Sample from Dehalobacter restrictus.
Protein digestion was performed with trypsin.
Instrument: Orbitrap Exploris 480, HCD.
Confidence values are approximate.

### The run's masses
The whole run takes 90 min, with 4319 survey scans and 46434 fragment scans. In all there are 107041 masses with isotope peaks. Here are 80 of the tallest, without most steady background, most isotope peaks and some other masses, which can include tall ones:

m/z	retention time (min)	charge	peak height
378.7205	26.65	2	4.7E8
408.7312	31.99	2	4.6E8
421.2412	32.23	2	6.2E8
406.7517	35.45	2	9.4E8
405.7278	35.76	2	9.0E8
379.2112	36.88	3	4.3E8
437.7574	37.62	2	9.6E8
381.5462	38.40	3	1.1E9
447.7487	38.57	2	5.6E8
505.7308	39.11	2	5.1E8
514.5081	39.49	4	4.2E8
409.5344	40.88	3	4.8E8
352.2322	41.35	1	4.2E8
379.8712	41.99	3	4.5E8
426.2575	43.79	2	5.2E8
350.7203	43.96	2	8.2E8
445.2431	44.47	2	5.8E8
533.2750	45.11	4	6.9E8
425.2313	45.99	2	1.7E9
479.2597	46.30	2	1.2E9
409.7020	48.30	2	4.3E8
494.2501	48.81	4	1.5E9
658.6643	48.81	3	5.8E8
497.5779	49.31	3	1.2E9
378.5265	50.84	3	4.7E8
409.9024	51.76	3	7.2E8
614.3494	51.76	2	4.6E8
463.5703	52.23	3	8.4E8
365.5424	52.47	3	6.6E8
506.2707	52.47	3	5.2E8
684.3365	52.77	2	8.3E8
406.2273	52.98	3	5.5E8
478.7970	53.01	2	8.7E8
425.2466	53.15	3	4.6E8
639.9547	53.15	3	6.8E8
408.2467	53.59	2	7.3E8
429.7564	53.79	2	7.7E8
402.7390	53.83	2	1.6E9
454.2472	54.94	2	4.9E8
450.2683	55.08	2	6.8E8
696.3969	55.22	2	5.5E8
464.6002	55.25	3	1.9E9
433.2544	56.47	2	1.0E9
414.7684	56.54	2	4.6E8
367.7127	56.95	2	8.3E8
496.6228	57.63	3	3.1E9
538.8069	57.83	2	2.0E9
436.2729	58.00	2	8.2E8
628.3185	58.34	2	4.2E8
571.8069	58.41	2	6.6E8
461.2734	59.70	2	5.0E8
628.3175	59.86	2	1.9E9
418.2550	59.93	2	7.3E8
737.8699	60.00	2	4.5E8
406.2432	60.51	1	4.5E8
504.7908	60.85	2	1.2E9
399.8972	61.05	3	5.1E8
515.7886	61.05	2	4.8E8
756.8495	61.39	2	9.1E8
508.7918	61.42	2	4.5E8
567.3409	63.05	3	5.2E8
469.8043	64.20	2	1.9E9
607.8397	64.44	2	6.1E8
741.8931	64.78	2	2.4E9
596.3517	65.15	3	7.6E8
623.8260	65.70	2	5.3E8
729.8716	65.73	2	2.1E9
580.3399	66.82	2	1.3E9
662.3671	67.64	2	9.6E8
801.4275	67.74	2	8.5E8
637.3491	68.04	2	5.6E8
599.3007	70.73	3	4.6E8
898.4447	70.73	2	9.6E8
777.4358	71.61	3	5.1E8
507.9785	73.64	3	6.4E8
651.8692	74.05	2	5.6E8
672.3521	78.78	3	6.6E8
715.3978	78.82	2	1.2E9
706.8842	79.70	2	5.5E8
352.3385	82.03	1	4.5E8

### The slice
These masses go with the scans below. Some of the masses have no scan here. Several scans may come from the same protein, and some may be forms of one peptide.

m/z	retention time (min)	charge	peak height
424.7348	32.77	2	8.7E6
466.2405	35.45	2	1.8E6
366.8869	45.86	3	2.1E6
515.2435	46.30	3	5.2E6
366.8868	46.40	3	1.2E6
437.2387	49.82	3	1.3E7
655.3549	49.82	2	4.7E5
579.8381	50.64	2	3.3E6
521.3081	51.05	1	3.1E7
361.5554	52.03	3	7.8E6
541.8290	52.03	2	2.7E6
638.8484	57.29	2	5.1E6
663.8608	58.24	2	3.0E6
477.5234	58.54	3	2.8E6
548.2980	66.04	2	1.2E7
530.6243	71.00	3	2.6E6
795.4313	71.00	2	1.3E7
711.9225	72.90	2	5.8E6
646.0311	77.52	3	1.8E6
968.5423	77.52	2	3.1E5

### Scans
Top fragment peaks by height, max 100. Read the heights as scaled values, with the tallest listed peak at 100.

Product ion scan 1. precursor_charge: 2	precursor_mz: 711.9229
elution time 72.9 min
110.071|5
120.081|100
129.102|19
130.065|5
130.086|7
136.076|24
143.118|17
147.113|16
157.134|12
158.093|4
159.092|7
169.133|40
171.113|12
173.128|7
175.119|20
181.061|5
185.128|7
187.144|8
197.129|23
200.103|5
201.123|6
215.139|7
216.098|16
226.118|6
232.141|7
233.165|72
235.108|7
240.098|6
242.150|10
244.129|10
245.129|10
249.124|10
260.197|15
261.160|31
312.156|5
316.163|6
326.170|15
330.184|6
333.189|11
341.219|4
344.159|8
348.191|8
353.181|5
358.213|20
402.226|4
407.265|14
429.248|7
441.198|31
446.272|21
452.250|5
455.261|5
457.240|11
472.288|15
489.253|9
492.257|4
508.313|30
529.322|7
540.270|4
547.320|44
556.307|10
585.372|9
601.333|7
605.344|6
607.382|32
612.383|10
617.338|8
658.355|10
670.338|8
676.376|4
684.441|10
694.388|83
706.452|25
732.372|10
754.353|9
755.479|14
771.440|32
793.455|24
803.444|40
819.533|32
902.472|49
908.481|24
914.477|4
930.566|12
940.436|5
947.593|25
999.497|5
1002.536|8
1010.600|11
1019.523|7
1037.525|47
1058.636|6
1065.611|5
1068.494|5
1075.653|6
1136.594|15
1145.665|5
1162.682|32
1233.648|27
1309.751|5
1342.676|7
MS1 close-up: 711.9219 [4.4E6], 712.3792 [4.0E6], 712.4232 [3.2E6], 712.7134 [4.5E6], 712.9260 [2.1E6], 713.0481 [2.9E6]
First choice: LFSQQLVVTFLK (99%)
Protein: HD domain-containing protein (GQ588_12350, A0A857DLW7)
Peak assignments: 120.081 [imm F]; 129.102 [y1-H2O]; 130.086 [y1-NH3]; 147.113 [y1]; 233.165 [a2]; 260.197 [y2]; 261.160 [b2]; 330.184 [b3-H2O]; 341.219 [int QLV]; 344.159 [int SQQ]; 348.191 [b3]; 407.265 [y3]; 457.240 [int SQQL]; 508.313 [y4]; 529.322 [y9-H2O 2+]; 607.382 [y5]; 706.452 [y6]; 819.533 [y7]; 930.566 [y8-NH3]; 947.593 [y8]; 1075.653 [y9]; 1145.665 [y10-NH3]; 1162.682 [y10]; 1309.751 [y11]

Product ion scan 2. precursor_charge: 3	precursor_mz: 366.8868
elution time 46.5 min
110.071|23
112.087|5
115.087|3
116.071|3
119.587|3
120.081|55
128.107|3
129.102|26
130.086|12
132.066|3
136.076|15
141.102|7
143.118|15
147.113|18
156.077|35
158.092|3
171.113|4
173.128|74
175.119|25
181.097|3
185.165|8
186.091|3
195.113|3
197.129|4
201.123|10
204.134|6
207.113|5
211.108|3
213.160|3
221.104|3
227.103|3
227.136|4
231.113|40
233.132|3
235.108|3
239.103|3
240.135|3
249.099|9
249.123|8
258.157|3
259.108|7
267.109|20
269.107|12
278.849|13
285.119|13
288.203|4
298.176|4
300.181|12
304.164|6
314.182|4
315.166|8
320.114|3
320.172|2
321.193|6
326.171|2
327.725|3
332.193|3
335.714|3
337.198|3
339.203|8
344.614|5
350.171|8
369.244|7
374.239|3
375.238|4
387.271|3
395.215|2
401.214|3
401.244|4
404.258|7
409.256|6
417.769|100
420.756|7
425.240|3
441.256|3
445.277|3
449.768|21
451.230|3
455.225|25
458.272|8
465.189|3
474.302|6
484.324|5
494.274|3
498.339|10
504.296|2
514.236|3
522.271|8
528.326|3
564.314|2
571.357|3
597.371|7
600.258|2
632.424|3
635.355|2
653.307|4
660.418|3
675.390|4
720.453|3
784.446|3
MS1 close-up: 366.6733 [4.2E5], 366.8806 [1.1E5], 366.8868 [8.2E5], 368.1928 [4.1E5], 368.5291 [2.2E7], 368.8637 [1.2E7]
First choice: SLPM[+15.9949]RPIIR (99%)
Protein: HD domain-containing protein (GQ588_12350, A0A857DLW7)
Peak assignments: 112.087 [imm R-NH3]; 158.092 [y1-NH3]; 173.128 [a2]; 175.119 [y1]; 201.123 [b2]; 288.203 [y2]; 298.176 [b3]; 300.181 [y7 3+]; 327.725 [y5 2+]; 369.244 [y6-CH4SO 2+]; 401.244 [y6 2+]; 417.769 [y7-CH4SO 2+]; 441.256 [y7-NH3 2+]; 449.768 [y7 2+]; 498.339 [y4]; 784.446 [y6-NH3]

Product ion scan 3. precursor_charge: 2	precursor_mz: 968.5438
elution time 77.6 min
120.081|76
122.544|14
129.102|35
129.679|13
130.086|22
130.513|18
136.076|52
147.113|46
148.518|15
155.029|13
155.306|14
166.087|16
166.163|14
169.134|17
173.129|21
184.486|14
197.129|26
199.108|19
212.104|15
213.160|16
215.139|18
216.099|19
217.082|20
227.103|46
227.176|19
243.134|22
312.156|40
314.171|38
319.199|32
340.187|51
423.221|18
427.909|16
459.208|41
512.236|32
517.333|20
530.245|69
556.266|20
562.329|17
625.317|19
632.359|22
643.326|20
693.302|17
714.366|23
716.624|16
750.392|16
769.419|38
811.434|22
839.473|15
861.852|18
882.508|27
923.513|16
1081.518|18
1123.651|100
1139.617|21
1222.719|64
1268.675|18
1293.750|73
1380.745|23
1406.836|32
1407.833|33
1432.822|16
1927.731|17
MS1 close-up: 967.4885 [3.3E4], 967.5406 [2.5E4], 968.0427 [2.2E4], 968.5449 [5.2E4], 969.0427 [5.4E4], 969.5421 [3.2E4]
First choice: DTLEALAVGALLHDIGTVK (99%)
Protein: HD domain-containing protein (GQ588_12350, A0A857DLW7)
Peak assignments: 129.102 [y1-H2O]; 130.086 [y1-NH3]; 147.113 [y1]; 197.129 [int TL-H2O]; 215.139 [int TL]; 217.082 [b2]; 227.176 [int LL]; 243.134 [int LE]; 312.156 [b3-H2O]; 314.171 [int LEA]; 459.208 [b4]; 512.236 [b5-H2O]; 517.333 [y5]; 530.245 [b5]; 562.329 [y11 2+]; 625.317 [b6-H2O]; 632.359 [y6]; 643.326 [b6]; 714.366 [b7]; 769.419 [y7]; 882.508 [y8]; 1123.651 [y11]; 1222.719 [y12]; 1293.750 [y13]; 1406.836 [y14]; 1407.833 [y14 13C]

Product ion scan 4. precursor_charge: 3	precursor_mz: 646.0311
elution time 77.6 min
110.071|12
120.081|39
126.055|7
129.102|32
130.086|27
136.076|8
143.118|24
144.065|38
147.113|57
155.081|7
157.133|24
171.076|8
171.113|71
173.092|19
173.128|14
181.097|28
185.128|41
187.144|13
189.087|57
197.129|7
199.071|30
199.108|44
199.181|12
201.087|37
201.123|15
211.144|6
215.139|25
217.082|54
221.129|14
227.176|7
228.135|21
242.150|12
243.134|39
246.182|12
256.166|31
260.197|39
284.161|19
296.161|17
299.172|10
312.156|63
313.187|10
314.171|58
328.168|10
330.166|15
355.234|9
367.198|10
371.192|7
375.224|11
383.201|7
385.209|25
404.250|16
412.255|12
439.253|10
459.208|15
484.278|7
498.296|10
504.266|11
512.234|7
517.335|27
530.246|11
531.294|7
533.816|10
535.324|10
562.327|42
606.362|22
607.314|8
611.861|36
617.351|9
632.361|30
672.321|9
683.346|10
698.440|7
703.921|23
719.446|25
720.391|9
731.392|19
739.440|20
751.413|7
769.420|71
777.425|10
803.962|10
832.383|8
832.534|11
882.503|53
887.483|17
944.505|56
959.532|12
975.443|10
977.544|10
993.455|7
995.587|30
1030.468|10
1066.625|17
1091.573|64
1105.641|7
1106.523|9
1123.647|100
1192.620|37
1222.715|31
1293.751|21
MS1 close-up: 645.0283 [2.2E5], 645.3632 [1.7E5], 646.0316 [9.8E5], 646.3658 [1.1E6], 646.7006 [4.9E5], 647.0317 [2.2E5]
Same neutral mass as scan 3, at another charge and at about the same time. The peaks in common include that scan's y5, y6, y7, y8, y11, y11 2+, y12 and y13.
First choice: DTLEALAVGALLHDIGTVK (99%)
Protein: HD domain-containing protein (GQ588_12350, A0A857DLW7)
Peak assignments: 110.071 [imm H]; 129.102 [y1-H2O]; 130.086 [y1-NH3]; 143.118 [int AV-CO]; 147.113 [y1]; 157.133 [int AL-CO]; 171.113 [int AV]; 173.092 [int EA-CO]; 173.128 [int TV-CO]; 185.128 [int AL]; 187.144 [int TL-CO]; 189.087 [a2]; 197.129 [int TL-H2O]; 199.071 [b2-H2O]; 199.181 [int LL-CO]; 201.087 [int EA]; 201.123 [int TV]; 215.139 [int TL]; 217.082 [b2]; 227.176 [int LL]; 228.135 [int AVG]; 242.150 [int GAL]; 243.134 [int LE]; 246.182 [y2]; 256.166 [int ALA]; 296.161 [int LEA-H2O]; 299.172 [int AVGA]; 312.156 [b3-H2O]; 314.171 [int LEA]; 330.166 [b3]; 355.234 [int ALAV]; 385.209 [y7 2+]; 404.250 [y4]; 459.208 [b4]; 498.296 [y9 2+]; 512.234 [b5-H2O]; 517.335 [y5]; 530.246 [b5]; 533.816 [y10 2+]; 562.327 [y11 2+]; 611.861 [y12 2+]; 632.361 [y6]; 703.921 [y14 2+]; 739.440 [y15 2+]; 751.413 [y7-H2O]; 769.420 [y7]; 803.962 [y16 2+]; 882.503 [y8]; 995.587 [y9]; 1066.625 [y10]; 1105.641 [y11-H2O]; 1123.647 [y11]; 1222.715 [y12]; 1293.751 [y13]
Apparently also in the isolation window: KLDEGEFSSLLLAFAGLK (3+, m/z 646.69): 260.197 [y2]; 535.324 [y5]; 606.362 [y6]; 672.321 [b6]; 719.446 [y7]; 832.534 [y8]; 993.455 [b9]

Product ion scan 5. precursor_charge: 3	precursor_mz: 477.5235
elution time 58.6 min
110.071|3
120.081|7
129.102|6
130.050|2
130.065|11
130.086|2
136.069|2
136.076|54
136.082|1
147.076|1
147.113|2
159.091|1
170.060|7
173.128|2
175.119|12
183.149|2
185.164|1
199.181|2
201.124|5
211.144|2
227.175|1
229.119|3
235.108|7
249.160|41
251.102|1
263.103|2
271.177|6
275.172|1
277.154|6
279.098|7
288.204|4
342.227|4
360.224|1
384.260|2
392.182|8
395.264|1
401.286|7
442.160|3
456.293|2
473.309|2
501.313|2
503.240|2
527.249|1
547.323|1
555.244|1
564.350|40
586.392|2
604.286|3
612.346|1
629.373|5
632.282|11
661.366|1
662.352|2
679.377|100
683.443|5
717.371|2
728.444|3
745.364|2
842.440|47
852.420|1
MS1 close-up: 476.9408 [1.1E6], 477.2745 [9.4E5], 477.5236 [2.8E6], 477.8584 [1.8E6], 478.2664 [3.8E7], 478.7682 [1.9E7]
First choice: no peptide assigned

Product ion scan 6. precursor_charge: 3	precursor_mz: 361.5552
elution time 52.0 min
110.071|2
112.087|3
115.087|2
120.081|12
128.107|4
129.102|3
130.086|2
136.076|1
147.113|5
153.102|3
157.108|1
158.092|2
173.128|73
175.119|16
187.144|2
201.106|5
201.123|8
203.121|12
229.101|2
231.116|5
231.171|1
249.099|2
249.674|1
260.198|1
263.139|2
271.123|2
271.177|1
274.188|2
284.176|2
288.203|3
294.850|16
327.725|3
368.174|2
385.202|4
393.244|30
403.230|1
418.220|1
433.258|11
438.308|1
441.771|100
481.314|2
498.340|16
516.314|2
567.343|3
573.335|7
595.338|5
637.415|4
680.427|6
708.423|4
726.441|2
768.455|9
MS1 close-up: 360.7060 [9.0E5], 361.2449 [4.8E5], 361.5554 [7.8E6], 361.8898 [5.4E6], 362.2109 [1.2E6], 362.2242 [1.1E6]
Relative to scan 2, the neutral mass is about 15.99 Da lighter. The peaks in common include that scan's b2, y1, y2, y4 and y5 2+. Moved by the same mass, divided by the ion's charge: scan 2's y6 2+ to 393.244, y7 2+ to 441.771, y7 3+ to 294.850.
First choice: SLPMRPIIR (99%)
Protein: HD domain-containing protein (GQ588_12350, A0A857DLW7)
Peak assignments: 112.087 [imm R-NH3]; 157.108 [y1-H2O]; 158.092 [y1-NH3]; 173.128 [a2]; 175.119 [y1]; 201.106 [int PM-CO]; 201.123 [b2]; 229.101 [int PM]; 249.674 [y4 2+]; 271.177 [y2-NH3]; 288.203 [y2]; 294.850 [y7 3+]; 327.725 [y5 2+]; 385.202 [int PMR]; 393.244 [y6 2+]; 433.258 [y7-NH3 2+]; 441.771 [y7 2+]; 481.314 [y4-NH3]; 498.340 [y4]; 595.338 [int PMRPI]; 637.415 [y5-NH3]; 708.423 [int PMRPII]; 768.455 [y6-NH3]

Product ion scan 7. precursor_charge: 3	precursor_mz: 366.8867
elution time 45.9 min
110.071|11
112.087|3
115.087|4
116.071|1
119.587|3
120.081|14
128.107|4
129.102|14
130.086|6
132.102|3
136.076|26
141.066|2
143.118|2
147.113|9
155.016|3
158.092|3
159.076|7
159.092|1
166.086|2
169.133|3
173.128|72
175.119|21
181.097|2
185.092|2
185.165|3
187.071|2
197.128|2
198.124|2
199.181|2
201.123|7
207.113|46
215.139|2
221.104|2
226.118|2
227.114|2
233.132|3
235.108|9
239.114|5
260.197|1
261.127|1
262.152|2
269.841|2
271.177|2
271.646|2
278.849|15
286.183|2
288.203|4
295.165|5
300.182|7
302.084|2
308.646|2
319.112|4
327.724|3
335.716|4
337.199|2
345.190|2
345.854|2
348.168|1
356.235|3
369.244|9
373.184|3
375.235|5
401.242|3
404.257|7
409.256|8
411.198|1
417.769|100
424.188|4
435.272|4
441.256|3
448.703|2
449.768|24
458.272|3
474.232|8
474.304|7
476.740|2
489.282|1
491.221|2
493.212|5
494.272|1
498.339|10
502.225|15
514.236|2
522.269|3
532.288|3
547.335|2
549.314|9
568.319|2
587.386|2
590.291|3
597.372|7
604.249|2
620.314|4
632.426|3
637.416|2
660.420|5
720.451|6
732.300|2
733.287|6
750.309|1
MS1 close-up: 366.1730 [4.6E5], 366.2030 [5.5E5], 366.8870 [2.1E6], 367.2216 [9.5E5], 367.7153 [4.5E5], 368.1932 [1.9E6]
Same precursor as scan 2. The peaks in common include scan 2's b2, y1, y2, y4, y5 2+, y6 2+, y7 2+ and y7 3+.
First choice: SLPM[+15.9949]RPIIR (99%)
Protein: HD domain-containing protein (GQ588_12350, A0A857DLW7)
Peak assignments: 112.087 [imm R-NH3]; 158.092 [y1-NH3]; 173.128 [a2]; 175.119 [y1]; 201.123 [b2]; 271.177 [y2-NH3]; 288.203 [y2]; 300.182 [y7 3+]; 327.724 [y5 2+]; 369.244 [y6-CH4SO 2+]; 401.242 [y6 2+]; 417.769 [y7-CH4SO 2+]; 441.256 [y7-NH3 2+]; 449.768 [y7 2+]; 498.339 [y4]; 637.416 [y5-NH3]

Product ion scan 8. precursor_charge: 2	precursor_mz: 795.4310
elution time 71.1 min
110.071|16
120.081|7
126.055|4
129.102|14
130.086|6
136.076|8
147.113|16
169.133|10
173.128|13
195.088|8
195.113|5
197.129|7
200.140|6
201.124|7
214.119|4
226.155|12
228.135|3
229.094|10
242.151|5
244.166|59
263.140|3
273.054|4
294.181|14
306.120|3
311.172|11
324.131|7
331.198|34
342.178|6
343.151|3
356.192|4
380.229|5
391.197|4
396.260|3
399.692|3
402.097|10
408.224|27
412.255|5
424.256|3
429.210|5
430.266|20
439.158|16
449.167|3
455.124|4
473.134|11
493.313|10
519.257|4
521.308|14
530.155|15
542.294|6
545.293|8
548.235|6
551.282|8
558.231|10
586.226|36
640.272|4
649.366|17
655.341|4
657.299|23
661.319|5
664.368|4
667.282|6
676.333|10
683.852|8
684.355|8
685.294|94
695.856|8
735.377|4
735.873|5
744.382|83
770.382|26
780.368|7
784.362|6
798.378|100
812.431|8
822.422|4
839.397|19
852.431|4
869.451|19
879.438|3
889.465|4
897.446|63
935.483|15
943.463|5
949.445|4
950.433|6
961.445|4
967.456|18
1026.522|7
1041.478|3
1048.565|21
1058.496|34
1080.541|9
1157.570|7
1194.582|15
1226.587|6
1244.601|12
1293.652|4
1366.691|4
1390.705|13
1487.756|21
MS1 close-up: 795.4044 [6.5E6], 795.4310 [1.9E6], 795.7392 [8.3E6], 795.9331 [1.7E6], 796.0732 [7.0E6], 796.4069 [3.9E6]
First choice: TVNNIIGDVLFQEK (90%)
Protein: HD domain-containing protein (GQ588_12350, A0A857DLW7)
Peak assignments: 120.081 [imm F]; 129.102 [y1-H2O]; 130.086 [y1-NH3]; 147.113 [y1]; 173.128 [a2]; 201.124 [b2]; 429.210 [b4]; 542.294 [b5]; 551.282 [y4]; 664.368 [y5]; 935.483 [y8]; 1048.565 [y9]
Apparently also in the isolation window: HGEDFVLVPPVNIQYMDVSPK (3+, m/z 795.41): 195.088 [b2]; 244.166 [y2]; 324.131 [b3]; 331.198 [y3]; 430.266 [y4]; 439.158 [b4]; 545.293 [y5]; 586.226 [b5]; 676.333 [y6]; 685.294 [b6]; 798.378 [b7]; 839.397 [y7]; 897.446 [b8]; 967.456 [y8]; 1080.541 [y9]; 1194.582 [y10]; 1293.652 [y11]; 1390.705 [y12]; 1487.756 [y13]

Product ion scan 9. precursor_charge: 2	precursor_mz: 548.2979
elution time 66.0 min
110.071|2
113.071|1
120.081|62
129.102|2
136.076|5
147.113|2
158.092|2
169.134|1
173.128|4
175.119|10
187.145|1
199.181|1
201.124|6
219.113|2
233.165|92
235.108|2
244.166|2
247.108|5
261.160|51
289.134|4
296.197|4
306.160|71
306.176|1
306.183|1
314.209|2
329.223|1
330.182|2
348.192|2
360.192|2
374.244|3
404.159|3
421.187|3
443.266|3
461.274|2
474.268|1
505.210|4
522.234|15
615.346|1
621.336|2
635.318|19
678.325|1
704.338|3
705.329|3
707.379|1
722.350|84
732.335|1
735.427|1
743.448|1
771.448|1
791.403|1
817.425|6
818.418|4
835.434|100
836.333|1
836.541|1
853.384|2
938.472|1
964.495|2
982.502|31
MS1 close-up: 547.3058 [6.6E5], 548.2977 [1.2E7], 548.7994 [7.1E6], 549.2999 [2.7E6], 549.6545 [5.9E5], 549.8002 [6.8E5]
First choice: IFLSLTDMR (99%)
Protein: HD domain-containing protein (GQ588_12350, A0A857DLW7)
Peak assignments: 120.081 [imm F]; 158.092 [y1-NH3]; 173.128 [int LS-CO]; 175.119 [y1]; 201.124 [int LS]; 233.165 [a2]; 261.160 [b2]; 289.134 [y2-NH3]; 296.197 [int LSL-H2O]; 306.160 [y2]; 314.209 [int LSL]; 330.182 [int FLS-H2O]; 348.192 [int FLS]; 374.244 [b3]; 404.159 [y3-NH3]; 421.187 [y3]; 443.266 [b4-H2O]; 461.274 [b4]; 505.210 [y4-NH3]; 522.234 [y4]; 635.318 [y5]; 704.338 [y6-H2O]; 705.329 [y6-NH3]; 722.350 [y6]; 817.425 [y7-H2O]; 835.434 [y7]; 964.495 [y8-H2O]; 982.502 [y8]

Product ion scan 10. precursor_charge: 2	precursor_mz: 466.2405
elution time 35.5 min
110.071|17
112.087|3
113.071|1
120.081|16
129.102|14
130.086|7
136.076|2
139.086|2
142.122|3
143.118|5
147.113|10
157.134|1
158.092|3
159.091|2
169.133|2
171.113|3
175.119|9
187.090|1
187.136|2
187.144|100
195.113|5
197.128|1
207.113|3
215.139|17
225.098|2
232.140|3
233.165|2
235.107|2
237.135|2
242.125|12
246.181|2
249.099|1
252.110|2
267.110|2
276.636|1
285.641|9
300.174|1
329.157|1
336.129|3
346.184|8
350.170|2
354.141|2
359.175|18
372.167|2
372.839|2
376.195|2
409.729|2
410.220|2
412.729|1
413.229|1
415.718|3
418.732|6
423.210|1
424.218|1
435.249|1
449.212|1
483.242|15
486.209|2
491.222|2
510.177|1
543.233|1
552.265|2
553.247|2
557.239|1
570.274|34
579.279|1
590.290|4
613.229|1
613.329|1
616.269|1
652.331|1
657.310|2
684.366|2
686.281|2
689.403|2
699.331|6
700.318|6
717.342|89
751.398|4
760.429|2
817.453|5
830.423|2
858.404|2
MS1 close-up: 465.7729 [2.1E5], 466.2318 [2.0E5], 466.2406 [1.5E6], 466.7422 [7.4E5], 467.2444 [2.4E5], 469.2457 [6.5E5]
First choice: TIFSHNGR (99%)
Protein: HD domain-containing protein (GQ588_12350, A0A857DLW7)
Peak assignments: 110.071 [imm H]; 112.087 [imm R-NH3]; 120.081 [imm F]; 158.092 [y1-NH3]; 175.119 [y1]; 187.144 [a2]; 197.128 [b2-H2O]; 207.113 [int FS-CO]; 215.139 [b2]; 225.098 [int SH]; 232.140 [y2]; 235.107 [int FS]; 242.125 [y4 2+]; 252.110 [int HN]; 276.636 [y5-H2O 2+]; 285.641 [y5 2+]; 329.157 [y3-NH3]; 346.184 [y3]; 350.170 [y6-H2O 2+]; 359.175 [y6 2+]; 372.167 [int FSH]; 415.718 [y7 2+]; 483.242 [y4]; 486.209 [int FSHN]; 552.265 [y5-H2O]; 553.247 [y5-NH3]; 570.274 [y5]; 699.331 [y6-H2O]; 700.318 [y6-NH3]; 717.342 [y6]; 830.423 [y7]

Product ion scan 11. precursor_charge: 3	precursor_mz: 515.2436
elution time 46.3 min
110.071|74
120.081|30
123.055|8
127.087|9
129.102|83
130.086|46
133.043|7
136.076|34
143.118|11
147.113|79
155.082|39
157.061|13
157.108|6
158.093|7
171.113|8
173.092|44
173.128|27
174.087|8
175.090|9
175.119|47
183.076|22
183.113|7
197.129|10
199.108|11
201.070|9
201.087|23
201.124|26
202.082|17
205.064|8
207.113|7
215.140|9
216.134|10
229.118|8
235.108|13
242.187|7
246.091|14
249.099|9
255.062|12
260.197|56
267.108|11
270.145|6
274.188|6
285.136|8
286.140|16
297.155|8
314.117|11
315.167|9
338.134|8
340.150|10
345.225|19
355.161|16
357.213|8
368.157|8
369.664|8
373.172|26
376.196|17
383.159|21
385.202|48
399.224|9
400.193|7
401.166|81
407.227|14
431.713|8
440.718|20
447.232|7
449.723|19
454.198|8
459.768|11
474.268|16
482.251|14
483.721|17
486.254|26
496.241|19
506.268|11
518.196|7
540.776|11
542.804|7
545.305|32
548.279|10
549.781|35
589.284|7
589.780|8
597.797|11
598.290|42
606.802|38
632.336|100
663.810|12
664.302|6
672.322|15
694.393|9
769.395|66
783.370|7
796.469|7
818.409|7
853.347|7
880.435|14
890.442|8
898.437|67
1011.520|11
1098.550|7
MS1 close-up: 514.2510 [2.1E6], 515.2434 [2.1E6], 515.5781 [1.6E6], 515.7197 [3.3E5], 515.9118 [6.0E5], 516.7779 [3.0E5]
First choice: EAMNSIEHSAEAVR (99%)
Protein: HD domain-containing protein (GQ588_12350, A0A857DLW7)
Peak assignments: 110.071 [imm H]; 143.118 [int AV-CO]; 157.108 [y1-H2O]; 158.093 [y1-NH3]; 171.113 [int AV]; 173.092 [a2]; 173.128 [int SI-CO]; 174.087 [int NS-CO]; 175.119 [y1]; 183.076 [b2-H2O]; 183.113 [int SI-H2O]; 201.087 [b2]; 201.124 [int SI]; 202.082 [int NS]; 246.091 [int MN]; 249.099 [int EH-H2O]; 267.108 [int EH]; 274.188 [y2]; 297.155 [int NSI-H2O]; 314.117 [b3-H2O]; 315.167 [int NSI]; 345.225 [y3]; 376.196 [y7-H2O 2+]; 385.202 [y7 2+]; 440.718 [y8-H2O 2+]; 449.723 [y8 2+]; 474.268 [y4]; 506.268 [y9 2+]; 540.776 [y10-H2O 2+]; 545.305 [y5]; 549.781 [y10 2+]; 597.797 [y11-H2O 2+]; 598.290 [y11-NH3 2+]; 606.802 [y11 2+]; 632.336 [y6]; 663.810 [y12-NH3 2+]; 672.322 [y12 2+]; 769.395 [y7]; 880.435 [y8-H2O]; 898.437 [y8]; 1011.520 [y9]; 1098.550 [y10]

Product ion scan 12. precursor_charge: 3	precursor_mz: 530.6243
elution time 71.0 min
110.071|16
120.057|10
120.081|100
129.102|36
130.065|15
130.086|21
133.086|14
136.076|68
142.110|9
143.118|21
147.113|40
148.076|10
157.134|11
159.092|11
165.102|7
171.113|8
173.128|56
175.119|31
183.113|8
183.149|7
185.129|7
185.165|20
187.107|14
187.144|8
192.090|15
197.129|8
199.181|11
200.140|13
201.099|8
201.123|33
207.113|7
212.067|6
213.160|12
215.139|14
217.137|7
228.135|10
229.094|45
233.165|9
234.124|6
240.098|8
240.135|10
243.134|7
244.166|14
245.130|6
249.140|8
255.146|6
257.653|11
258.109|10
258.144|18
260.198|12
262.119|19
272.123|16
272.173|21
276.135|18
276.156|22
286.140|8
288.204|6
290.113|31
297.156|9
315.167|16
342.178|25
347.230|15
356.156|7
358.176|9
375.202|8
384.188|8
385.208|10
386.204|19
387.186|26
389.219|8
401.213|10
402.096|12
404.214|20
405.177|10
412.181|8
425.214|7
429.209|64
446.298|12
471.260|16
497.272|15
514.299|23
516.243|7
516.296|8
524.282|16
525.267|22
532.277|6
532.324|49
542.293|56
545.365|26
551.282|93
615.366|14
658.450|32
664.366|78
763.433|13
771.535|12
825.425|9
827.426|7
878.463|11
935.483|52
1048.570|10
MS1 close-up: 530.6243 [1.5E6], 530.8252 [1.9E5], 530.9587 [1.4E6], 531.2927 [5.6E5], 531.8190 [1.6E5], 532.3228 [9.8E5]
Same neutral mass as scan 8, at another charge and at about the same time. Shared peaks include that scan's b2, b4, b5, y1, y4, y5, y8 and y9.
First choice: TVNNIIGDVLFQEK (99%)
Protein: HD domain-containing protein (GQ588_12350, A0A857DLW7)
Peak assignments: 120.081 [imm F]; 129.102 [y1-H2O]; 130.086 [y1-NH3]; 143.118 [int IG-CO]; 147.113 [y1]; 171.113 [int IG]; 173.128 [a2]; 183.113 [b2-H2O]; 185.165 [int VL-CO]; 200.140 [int NI-CO]; 201.099 [int NN-CO]; 201.123 [b2]; 213.160 [int VL]; 228.135 [int NI]; 229.094 [int NN]; 240.098 [int QE-H2O]; 258.109 [int QE]; 258.144 [y2-H2O]; 272.123 [int GDV]; 276.135 [int FQ]; 276.156 [y2]; 286.140 [int IGD]; 297.156 [b3-H2O]; 315.167 [b3]; 342.178 [int NNI]; 385.208 [int IGDV]; 386.204 [y3-H2O]; 387.186 [y3-NH3]; 389.219 [int LFQ]; 401.213 [a4]; 404.214 [y3]; 405.177 [int FQE]; 412.181 [b4-NH3]; 429.209 [b4]; 514.299 [a5]; 524.282 [b5-H2O]; 525.267 [b5-NH3]; 542.293 [b5]; 551.282 [y4]; 664.366 [y5]; 763.433 [y6]; 827.426 [b8]; 878.463 [y7]; 935.483 [y8]; 1048.570 [y9]

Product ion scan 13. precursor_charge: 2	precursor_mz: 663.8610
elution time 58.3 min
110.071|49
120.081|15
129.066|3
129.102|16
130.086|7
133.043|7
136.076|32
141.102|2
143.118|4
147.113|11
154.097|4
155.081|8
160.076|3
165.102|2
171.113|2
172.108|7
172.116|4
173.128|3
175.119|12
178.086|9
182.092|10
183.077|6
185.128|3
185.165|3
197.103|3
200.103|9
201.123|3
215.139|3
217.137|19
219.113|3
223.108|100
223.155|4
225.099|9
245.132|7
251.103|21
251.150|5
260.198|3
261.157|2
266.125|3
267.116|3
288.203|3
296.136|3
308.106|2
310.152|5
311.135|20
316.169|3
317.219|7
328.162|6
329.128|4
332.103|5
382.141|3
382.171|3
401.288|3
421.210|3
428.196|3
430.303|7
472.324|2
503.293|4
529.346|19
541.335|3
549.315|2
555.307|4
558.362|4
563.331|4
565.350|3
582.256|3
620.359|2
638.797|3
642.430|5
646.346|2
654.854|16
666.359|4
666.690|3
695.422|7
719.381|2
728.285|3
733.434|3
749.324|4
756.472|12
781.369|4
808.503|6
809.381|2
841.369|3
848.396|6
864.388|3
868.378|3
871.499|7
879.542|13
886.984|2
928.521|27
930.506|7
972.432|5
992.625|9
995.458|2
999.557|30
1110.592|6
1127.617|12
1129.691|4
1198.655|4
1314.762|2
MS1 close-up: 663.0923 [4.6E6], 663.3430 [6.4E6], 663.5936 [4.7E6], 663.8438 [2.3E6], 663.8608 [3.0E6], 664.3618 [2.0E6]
First choice: QAQAGDNIGALLR (99%)
Peak assignments: 172.108 [a2]; 175.119 [y1]; 182.092 [b2-H2O]; 183.077 [b2-NH3]; 200.103 [b2]; 288.203 [y2]; 310.152 [b3-H2O]; 311.135 [b3-NH3]; 328.162 [b3]; 382.171 [b4-NH3]; 401.288 [y3]; 472.324 [y4]; 529.346 [y5]; 555.307 [y11-H2O 2+]; 642.430 [y6]; 654.854 [prec-H2O 2+]; 756.472 [y7]; 871.499 [y8]; 928.521 [y9]; 999.557 [y10]; 1110.592 [y11-NH3]; 1127.617 [y11]; 1198.655 [y12]

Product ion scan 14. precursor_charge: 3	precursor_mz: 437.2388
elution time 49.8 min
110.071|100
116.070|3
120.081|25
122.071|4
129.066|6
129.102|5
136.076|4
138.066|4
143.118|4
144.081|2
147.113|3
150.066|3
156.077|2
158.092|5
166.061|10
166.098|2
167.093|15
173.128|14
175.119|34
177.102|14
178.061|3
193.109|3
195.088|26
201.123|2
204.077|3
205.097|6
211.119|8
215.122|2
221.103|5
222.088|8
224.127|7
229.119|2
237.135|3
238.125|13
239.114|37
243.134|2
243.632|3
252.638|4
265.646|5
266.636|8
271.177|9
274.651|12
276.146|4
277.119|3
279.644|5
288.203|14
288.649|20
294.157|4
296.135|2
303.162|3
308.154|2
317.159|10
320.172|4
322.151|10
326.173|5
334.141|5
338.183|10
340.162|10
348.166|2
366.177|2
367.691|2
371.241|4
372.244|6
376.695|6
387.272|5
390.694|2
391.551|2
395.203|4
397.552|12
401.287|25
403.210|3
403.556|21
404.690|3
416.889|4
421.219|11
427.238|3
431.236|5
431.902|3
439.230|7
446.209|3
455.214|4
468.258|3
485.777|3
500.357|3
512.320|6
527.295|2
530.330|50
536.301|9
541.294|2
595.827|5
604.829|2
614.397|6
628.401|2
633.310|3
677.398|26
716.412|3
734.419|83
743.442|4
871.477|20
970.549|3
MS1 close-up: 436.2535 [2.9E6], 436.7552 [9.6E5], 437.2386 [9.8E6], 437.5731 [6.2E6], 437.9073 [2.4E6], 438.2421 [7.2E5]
First choice: THTVHGFEILR (99%)
Protein: HD domain-containing protein (GQ588_12350, A0A857DLW7)
Peak assignments: 110.071 [imm H]; 120.081 [imm F]; 158.092 [y1-NH3]; 167.093 [int HG-CO]; 173.128 [int TV-CO]; 175.119 [y1]; 177.102 [int GF-CO]; 195.088 [int HG]; 201.123 [int TV]; 205.097 [int GF]; 211.119 [a2]; 221.103 [b2-H2O]; 237.135 [int VH]; 239.114 [b2]; 243.134 [int EI]; 271.177 [y2-NH3]; 277.119 [int FE]; 279.644 [b5-H2O 2+]; 288.203 [y2]; 288.649 [b5 2+]; 294.157 [int VHG]; 308.154 [b6-H2O 2+]; 317.159 [b6 2+]; 320.172 [int HTV-H2O]; 322.151 [b3-H2O]; 334.141 [int GFE]; 338.183 [int HTV]; 340.162 [b3]; 390.694 [b7 2+]; 395.203 [int TVHG]; 401.287 [y3]; 403.556 [y10 3+]; 421.219 [b4-H2O]; 427.238 [y7-H2O 2+]; 431.236 [prec-H2O 3+]; 439.230 [b4]; 446.209 [b8-H2O 2+]; 455.214 [b8 2+]; 485.777 [y8 2+]; 512.320 [y4-H2O]; 527.295 [y9-H2O 2+]; 530.330 [y4]; 536.301 [y9 2+]; 595.827 [y10-H2O 2+]; 604.829 [y10 2+]; 633.310 [b6]; 677.398 [y5]; 716.412 [y6-H2O]; 734.419 [y6]; 871.477 [y7]; 970.549 [y8]

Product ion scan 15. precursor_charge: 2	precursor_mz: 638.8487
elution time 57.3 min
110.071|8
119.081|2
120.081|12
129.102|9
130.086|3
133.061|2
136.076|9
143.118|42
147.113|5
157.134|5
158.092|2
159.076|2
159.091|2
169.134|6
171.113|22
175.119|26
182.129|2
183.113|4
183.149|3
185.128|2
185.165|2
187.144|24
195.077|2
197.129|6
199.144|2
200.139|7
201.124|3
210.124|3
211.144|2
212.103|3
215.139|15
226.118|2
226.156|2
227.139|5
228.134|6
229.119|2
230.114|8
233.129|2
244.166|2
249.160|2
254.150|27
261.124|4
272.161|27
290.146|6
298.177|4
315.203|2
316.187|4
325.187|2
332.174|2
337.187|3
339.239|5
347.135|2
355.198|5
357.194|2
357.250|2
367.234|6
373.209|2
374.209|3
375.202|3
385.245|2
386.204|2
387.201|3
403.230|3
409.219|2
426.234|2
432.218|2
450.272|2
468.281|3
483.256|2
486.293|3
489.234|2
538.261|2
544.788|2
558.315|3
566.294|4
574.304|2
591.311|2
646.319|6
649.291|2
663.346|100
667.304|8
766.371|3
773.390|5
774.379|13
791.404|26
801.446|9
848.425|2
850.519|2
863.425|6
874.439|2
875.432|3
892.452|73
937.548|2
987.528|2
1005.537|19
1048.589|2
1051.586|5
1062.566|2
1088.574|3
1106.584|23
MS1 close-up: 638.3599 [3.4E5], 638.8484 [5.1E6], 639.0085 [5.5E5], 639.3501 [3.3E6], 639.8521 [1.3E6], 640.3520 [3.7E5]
First choice: GITLTQPYIDR (99%)
Protein: HD domain-containing protein (GQ588_12350, A0A857DLW7)
Peak assignments: 136.076 [imm Y]; 143.118 [a2]; 158.092 [y1-NH3]; 171.113 [b2]; 175.119 [y1]; 187.144 [int IT-CO]; 197.129 [int IT-H2O]; 201.124 [int ID-CO]; 212.103 [int TQ-H2O]; 215.139 [int IT]; 226.118 [int QP]; 229.119 [int ID]; 230.114 [int TQ]; 233.129 [int PY-CO]; 244.166 [a3]; 254.150 [b3-H2O]; 261.124 [int PY]; 272.161 [b3]; 290.146 [y2]; 298.177 [int TLT-H2O]; 316.187 [int TLT]; 332.174 [y5 2+]; 357.250 [a4]; 367.234 [b4-H2O]; 374.209 [int PYI]; 385.245 [b4]; 386.204 [y3-NH3]; 387.201 [y6-H2O 2+]; 403.230 [y3]; 468.281 [b5-H2O]; 486.293 [b5]; 489.234 [int PYID]; 544.788 [y9-H2O 2+]; 566.294 [y4]; 646.319 [y5-NH3]; 663.346 [y5]; 773.390 [y6-H2O]; 774.379 [y6-NH3]; 791.404 [y6]; 874.439 [y7-H2O]; 875.432 [y7-NH3]; 892.452 [y7]; 987.528 [y8-H2O]; 1005.537 [y8]; 1088.574 [y9-H2O]; 1106.584 [y9]
Apparently also in the isolation window: ALLRPIGESNPVEEYAR (3+, m/z 638.67): 185.128 [b2]; 409.219 [y3]; 538.261 [y4]; 667.304 [y5]; 766.371 [y6]; 850.519 [b8]; 863.425 [y7]; 937.548 [b9]; 1051.586 [b10]

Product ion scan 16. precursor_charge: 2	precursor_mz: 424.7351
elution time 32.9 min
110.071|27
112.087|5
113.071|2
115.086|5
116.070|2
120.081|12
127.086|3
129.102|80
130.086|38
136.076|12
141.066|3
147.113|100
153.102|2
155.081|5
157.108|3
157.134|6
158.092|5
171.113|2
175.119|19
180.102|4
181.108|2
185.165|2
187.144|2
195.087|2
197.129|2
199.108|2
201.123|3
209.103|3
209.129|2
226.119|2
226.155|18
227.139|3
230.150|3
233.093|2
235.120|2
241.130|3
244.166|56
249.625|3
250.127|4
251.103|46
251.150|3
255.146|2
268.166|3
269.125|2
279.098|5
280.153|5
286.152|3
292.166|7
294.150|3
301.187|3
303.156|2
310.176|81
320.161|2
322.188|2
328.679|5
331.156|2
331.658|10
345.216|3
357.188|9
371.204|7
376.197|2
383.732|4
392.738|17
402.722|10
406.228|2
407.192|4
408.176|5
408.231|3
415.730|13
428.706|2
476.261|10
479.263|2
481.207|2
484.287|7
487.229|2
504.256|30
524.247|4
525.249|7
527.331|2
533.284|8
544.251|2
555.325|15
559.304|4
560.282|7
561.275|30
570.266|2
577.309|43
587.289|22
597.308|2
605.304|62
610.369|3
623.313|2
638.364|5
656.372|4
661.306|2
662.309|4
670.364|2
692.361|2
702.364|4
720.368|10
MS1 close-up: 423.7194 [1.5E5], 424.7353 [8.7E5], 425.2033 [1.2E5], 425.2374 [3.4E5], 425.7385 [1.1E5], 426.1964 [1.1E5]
First choice: REAFTPK (99%)
Protein: HD domain-containing protein (GQ588_12350, A0A857DLW7)
Peak assignments: 112.087 [imm R-NH3]; 120.081 [imm F]; 129.102 [y1-H2O]; 130.086 [y1-NH3]; 147.113 [y1]; 226.155 [y2-H2O]; 227.139 [y2-NH3]; 244.166 [y2]; 269.125 [b2-NH3]; 286.152 [b2]; 294.150 [b5-H2O 2+]; 303.156 [b5 2+]; 320.161 [int AFT]; 345.216 [y3]; 357.188 [b3]; 415.730 [prec-H2O 2+]; 476.261 [a4]; 487.229 [b4-NH3]; 504.256 [b4]; 577.309 [a5]; 587.289 [b5-H2O]; 605.304 [b5]; 692.361 [y6]; 702.364 [b6]

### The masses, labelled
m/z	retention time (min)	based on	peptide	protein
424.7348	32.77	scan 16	REAFTPK	HD domain-containing protein (A0A857DLW7)
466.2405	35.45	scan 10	TIFSHNGR	HD domain-containing protein (A0A857DLW7)
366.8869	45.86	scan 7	SLPM[+15.9949]RPIIR	HD domain-containing protein (A0A857DLW7)
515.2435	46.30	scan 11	EAMNSIEHSAEAVR	HD domain-containing protein (A0A857DLW7)
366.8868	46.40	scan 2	SLPM[+15.9949]RPIIR	HD domain-containing protein (A0A857DLW7)
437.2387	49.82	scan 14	THTVHGFEILR	HD domain-containing protein (A0A857DLW7)
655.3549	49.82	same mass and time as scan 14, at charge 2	THTVHGFEILR	HD domain-containing protein (A0A857DLW7)
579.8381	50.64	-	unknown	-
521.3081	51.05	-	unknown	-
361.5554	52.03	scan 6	SLPMRPIIR	HD domain-containing protein (A0A857DLW7)
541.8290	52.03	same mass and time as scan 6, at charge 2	SLPMRPIIR	HD domain-containing protein (A0A857DLW7)
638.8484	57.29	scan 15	GITLTQPYIDR	HD domain-containing protein (A0A857DLW7)
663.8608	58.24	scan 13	QAQAGDNIGALLR	-
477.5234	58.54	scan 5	unknown	-
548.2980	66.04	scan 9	IFLSLTDMR	HD domain-containing protein (A0A857DLW7)
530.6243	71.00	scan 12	TVNNIIGDVLFQEK	HD domain-containing protein (A0A857DLW7)
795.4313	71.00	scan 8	TVNNIIGDVLFQEK	HD domain-containing protein (A0A857DLW7)
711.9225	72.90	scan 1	LFSQQLVVTFLK	HD domain-containing protein (A0A857DLW7)
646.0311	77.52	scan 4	DTLEALAVGALLHDIGTVK	HD domain-containing protein (A0A857DLW7)
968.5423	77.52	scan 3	DTLEALAVGALLHDIGTVK	HD domain-containing protein (A0A857DLW7)

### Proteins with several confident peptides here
- Scans 1, 2, 3, 4, 6, 7, 8, 9, 10, 11, 12, 14, 15 and 16: 10 peptides of HD domain-containing protein (GQ588_12350, A0A857DLW7). These scans cover residues 18-25, 31-41, 73-86, 99-121, 150-168, 177-183, 190-200, 276-287 and 314-322 of its 353 residues.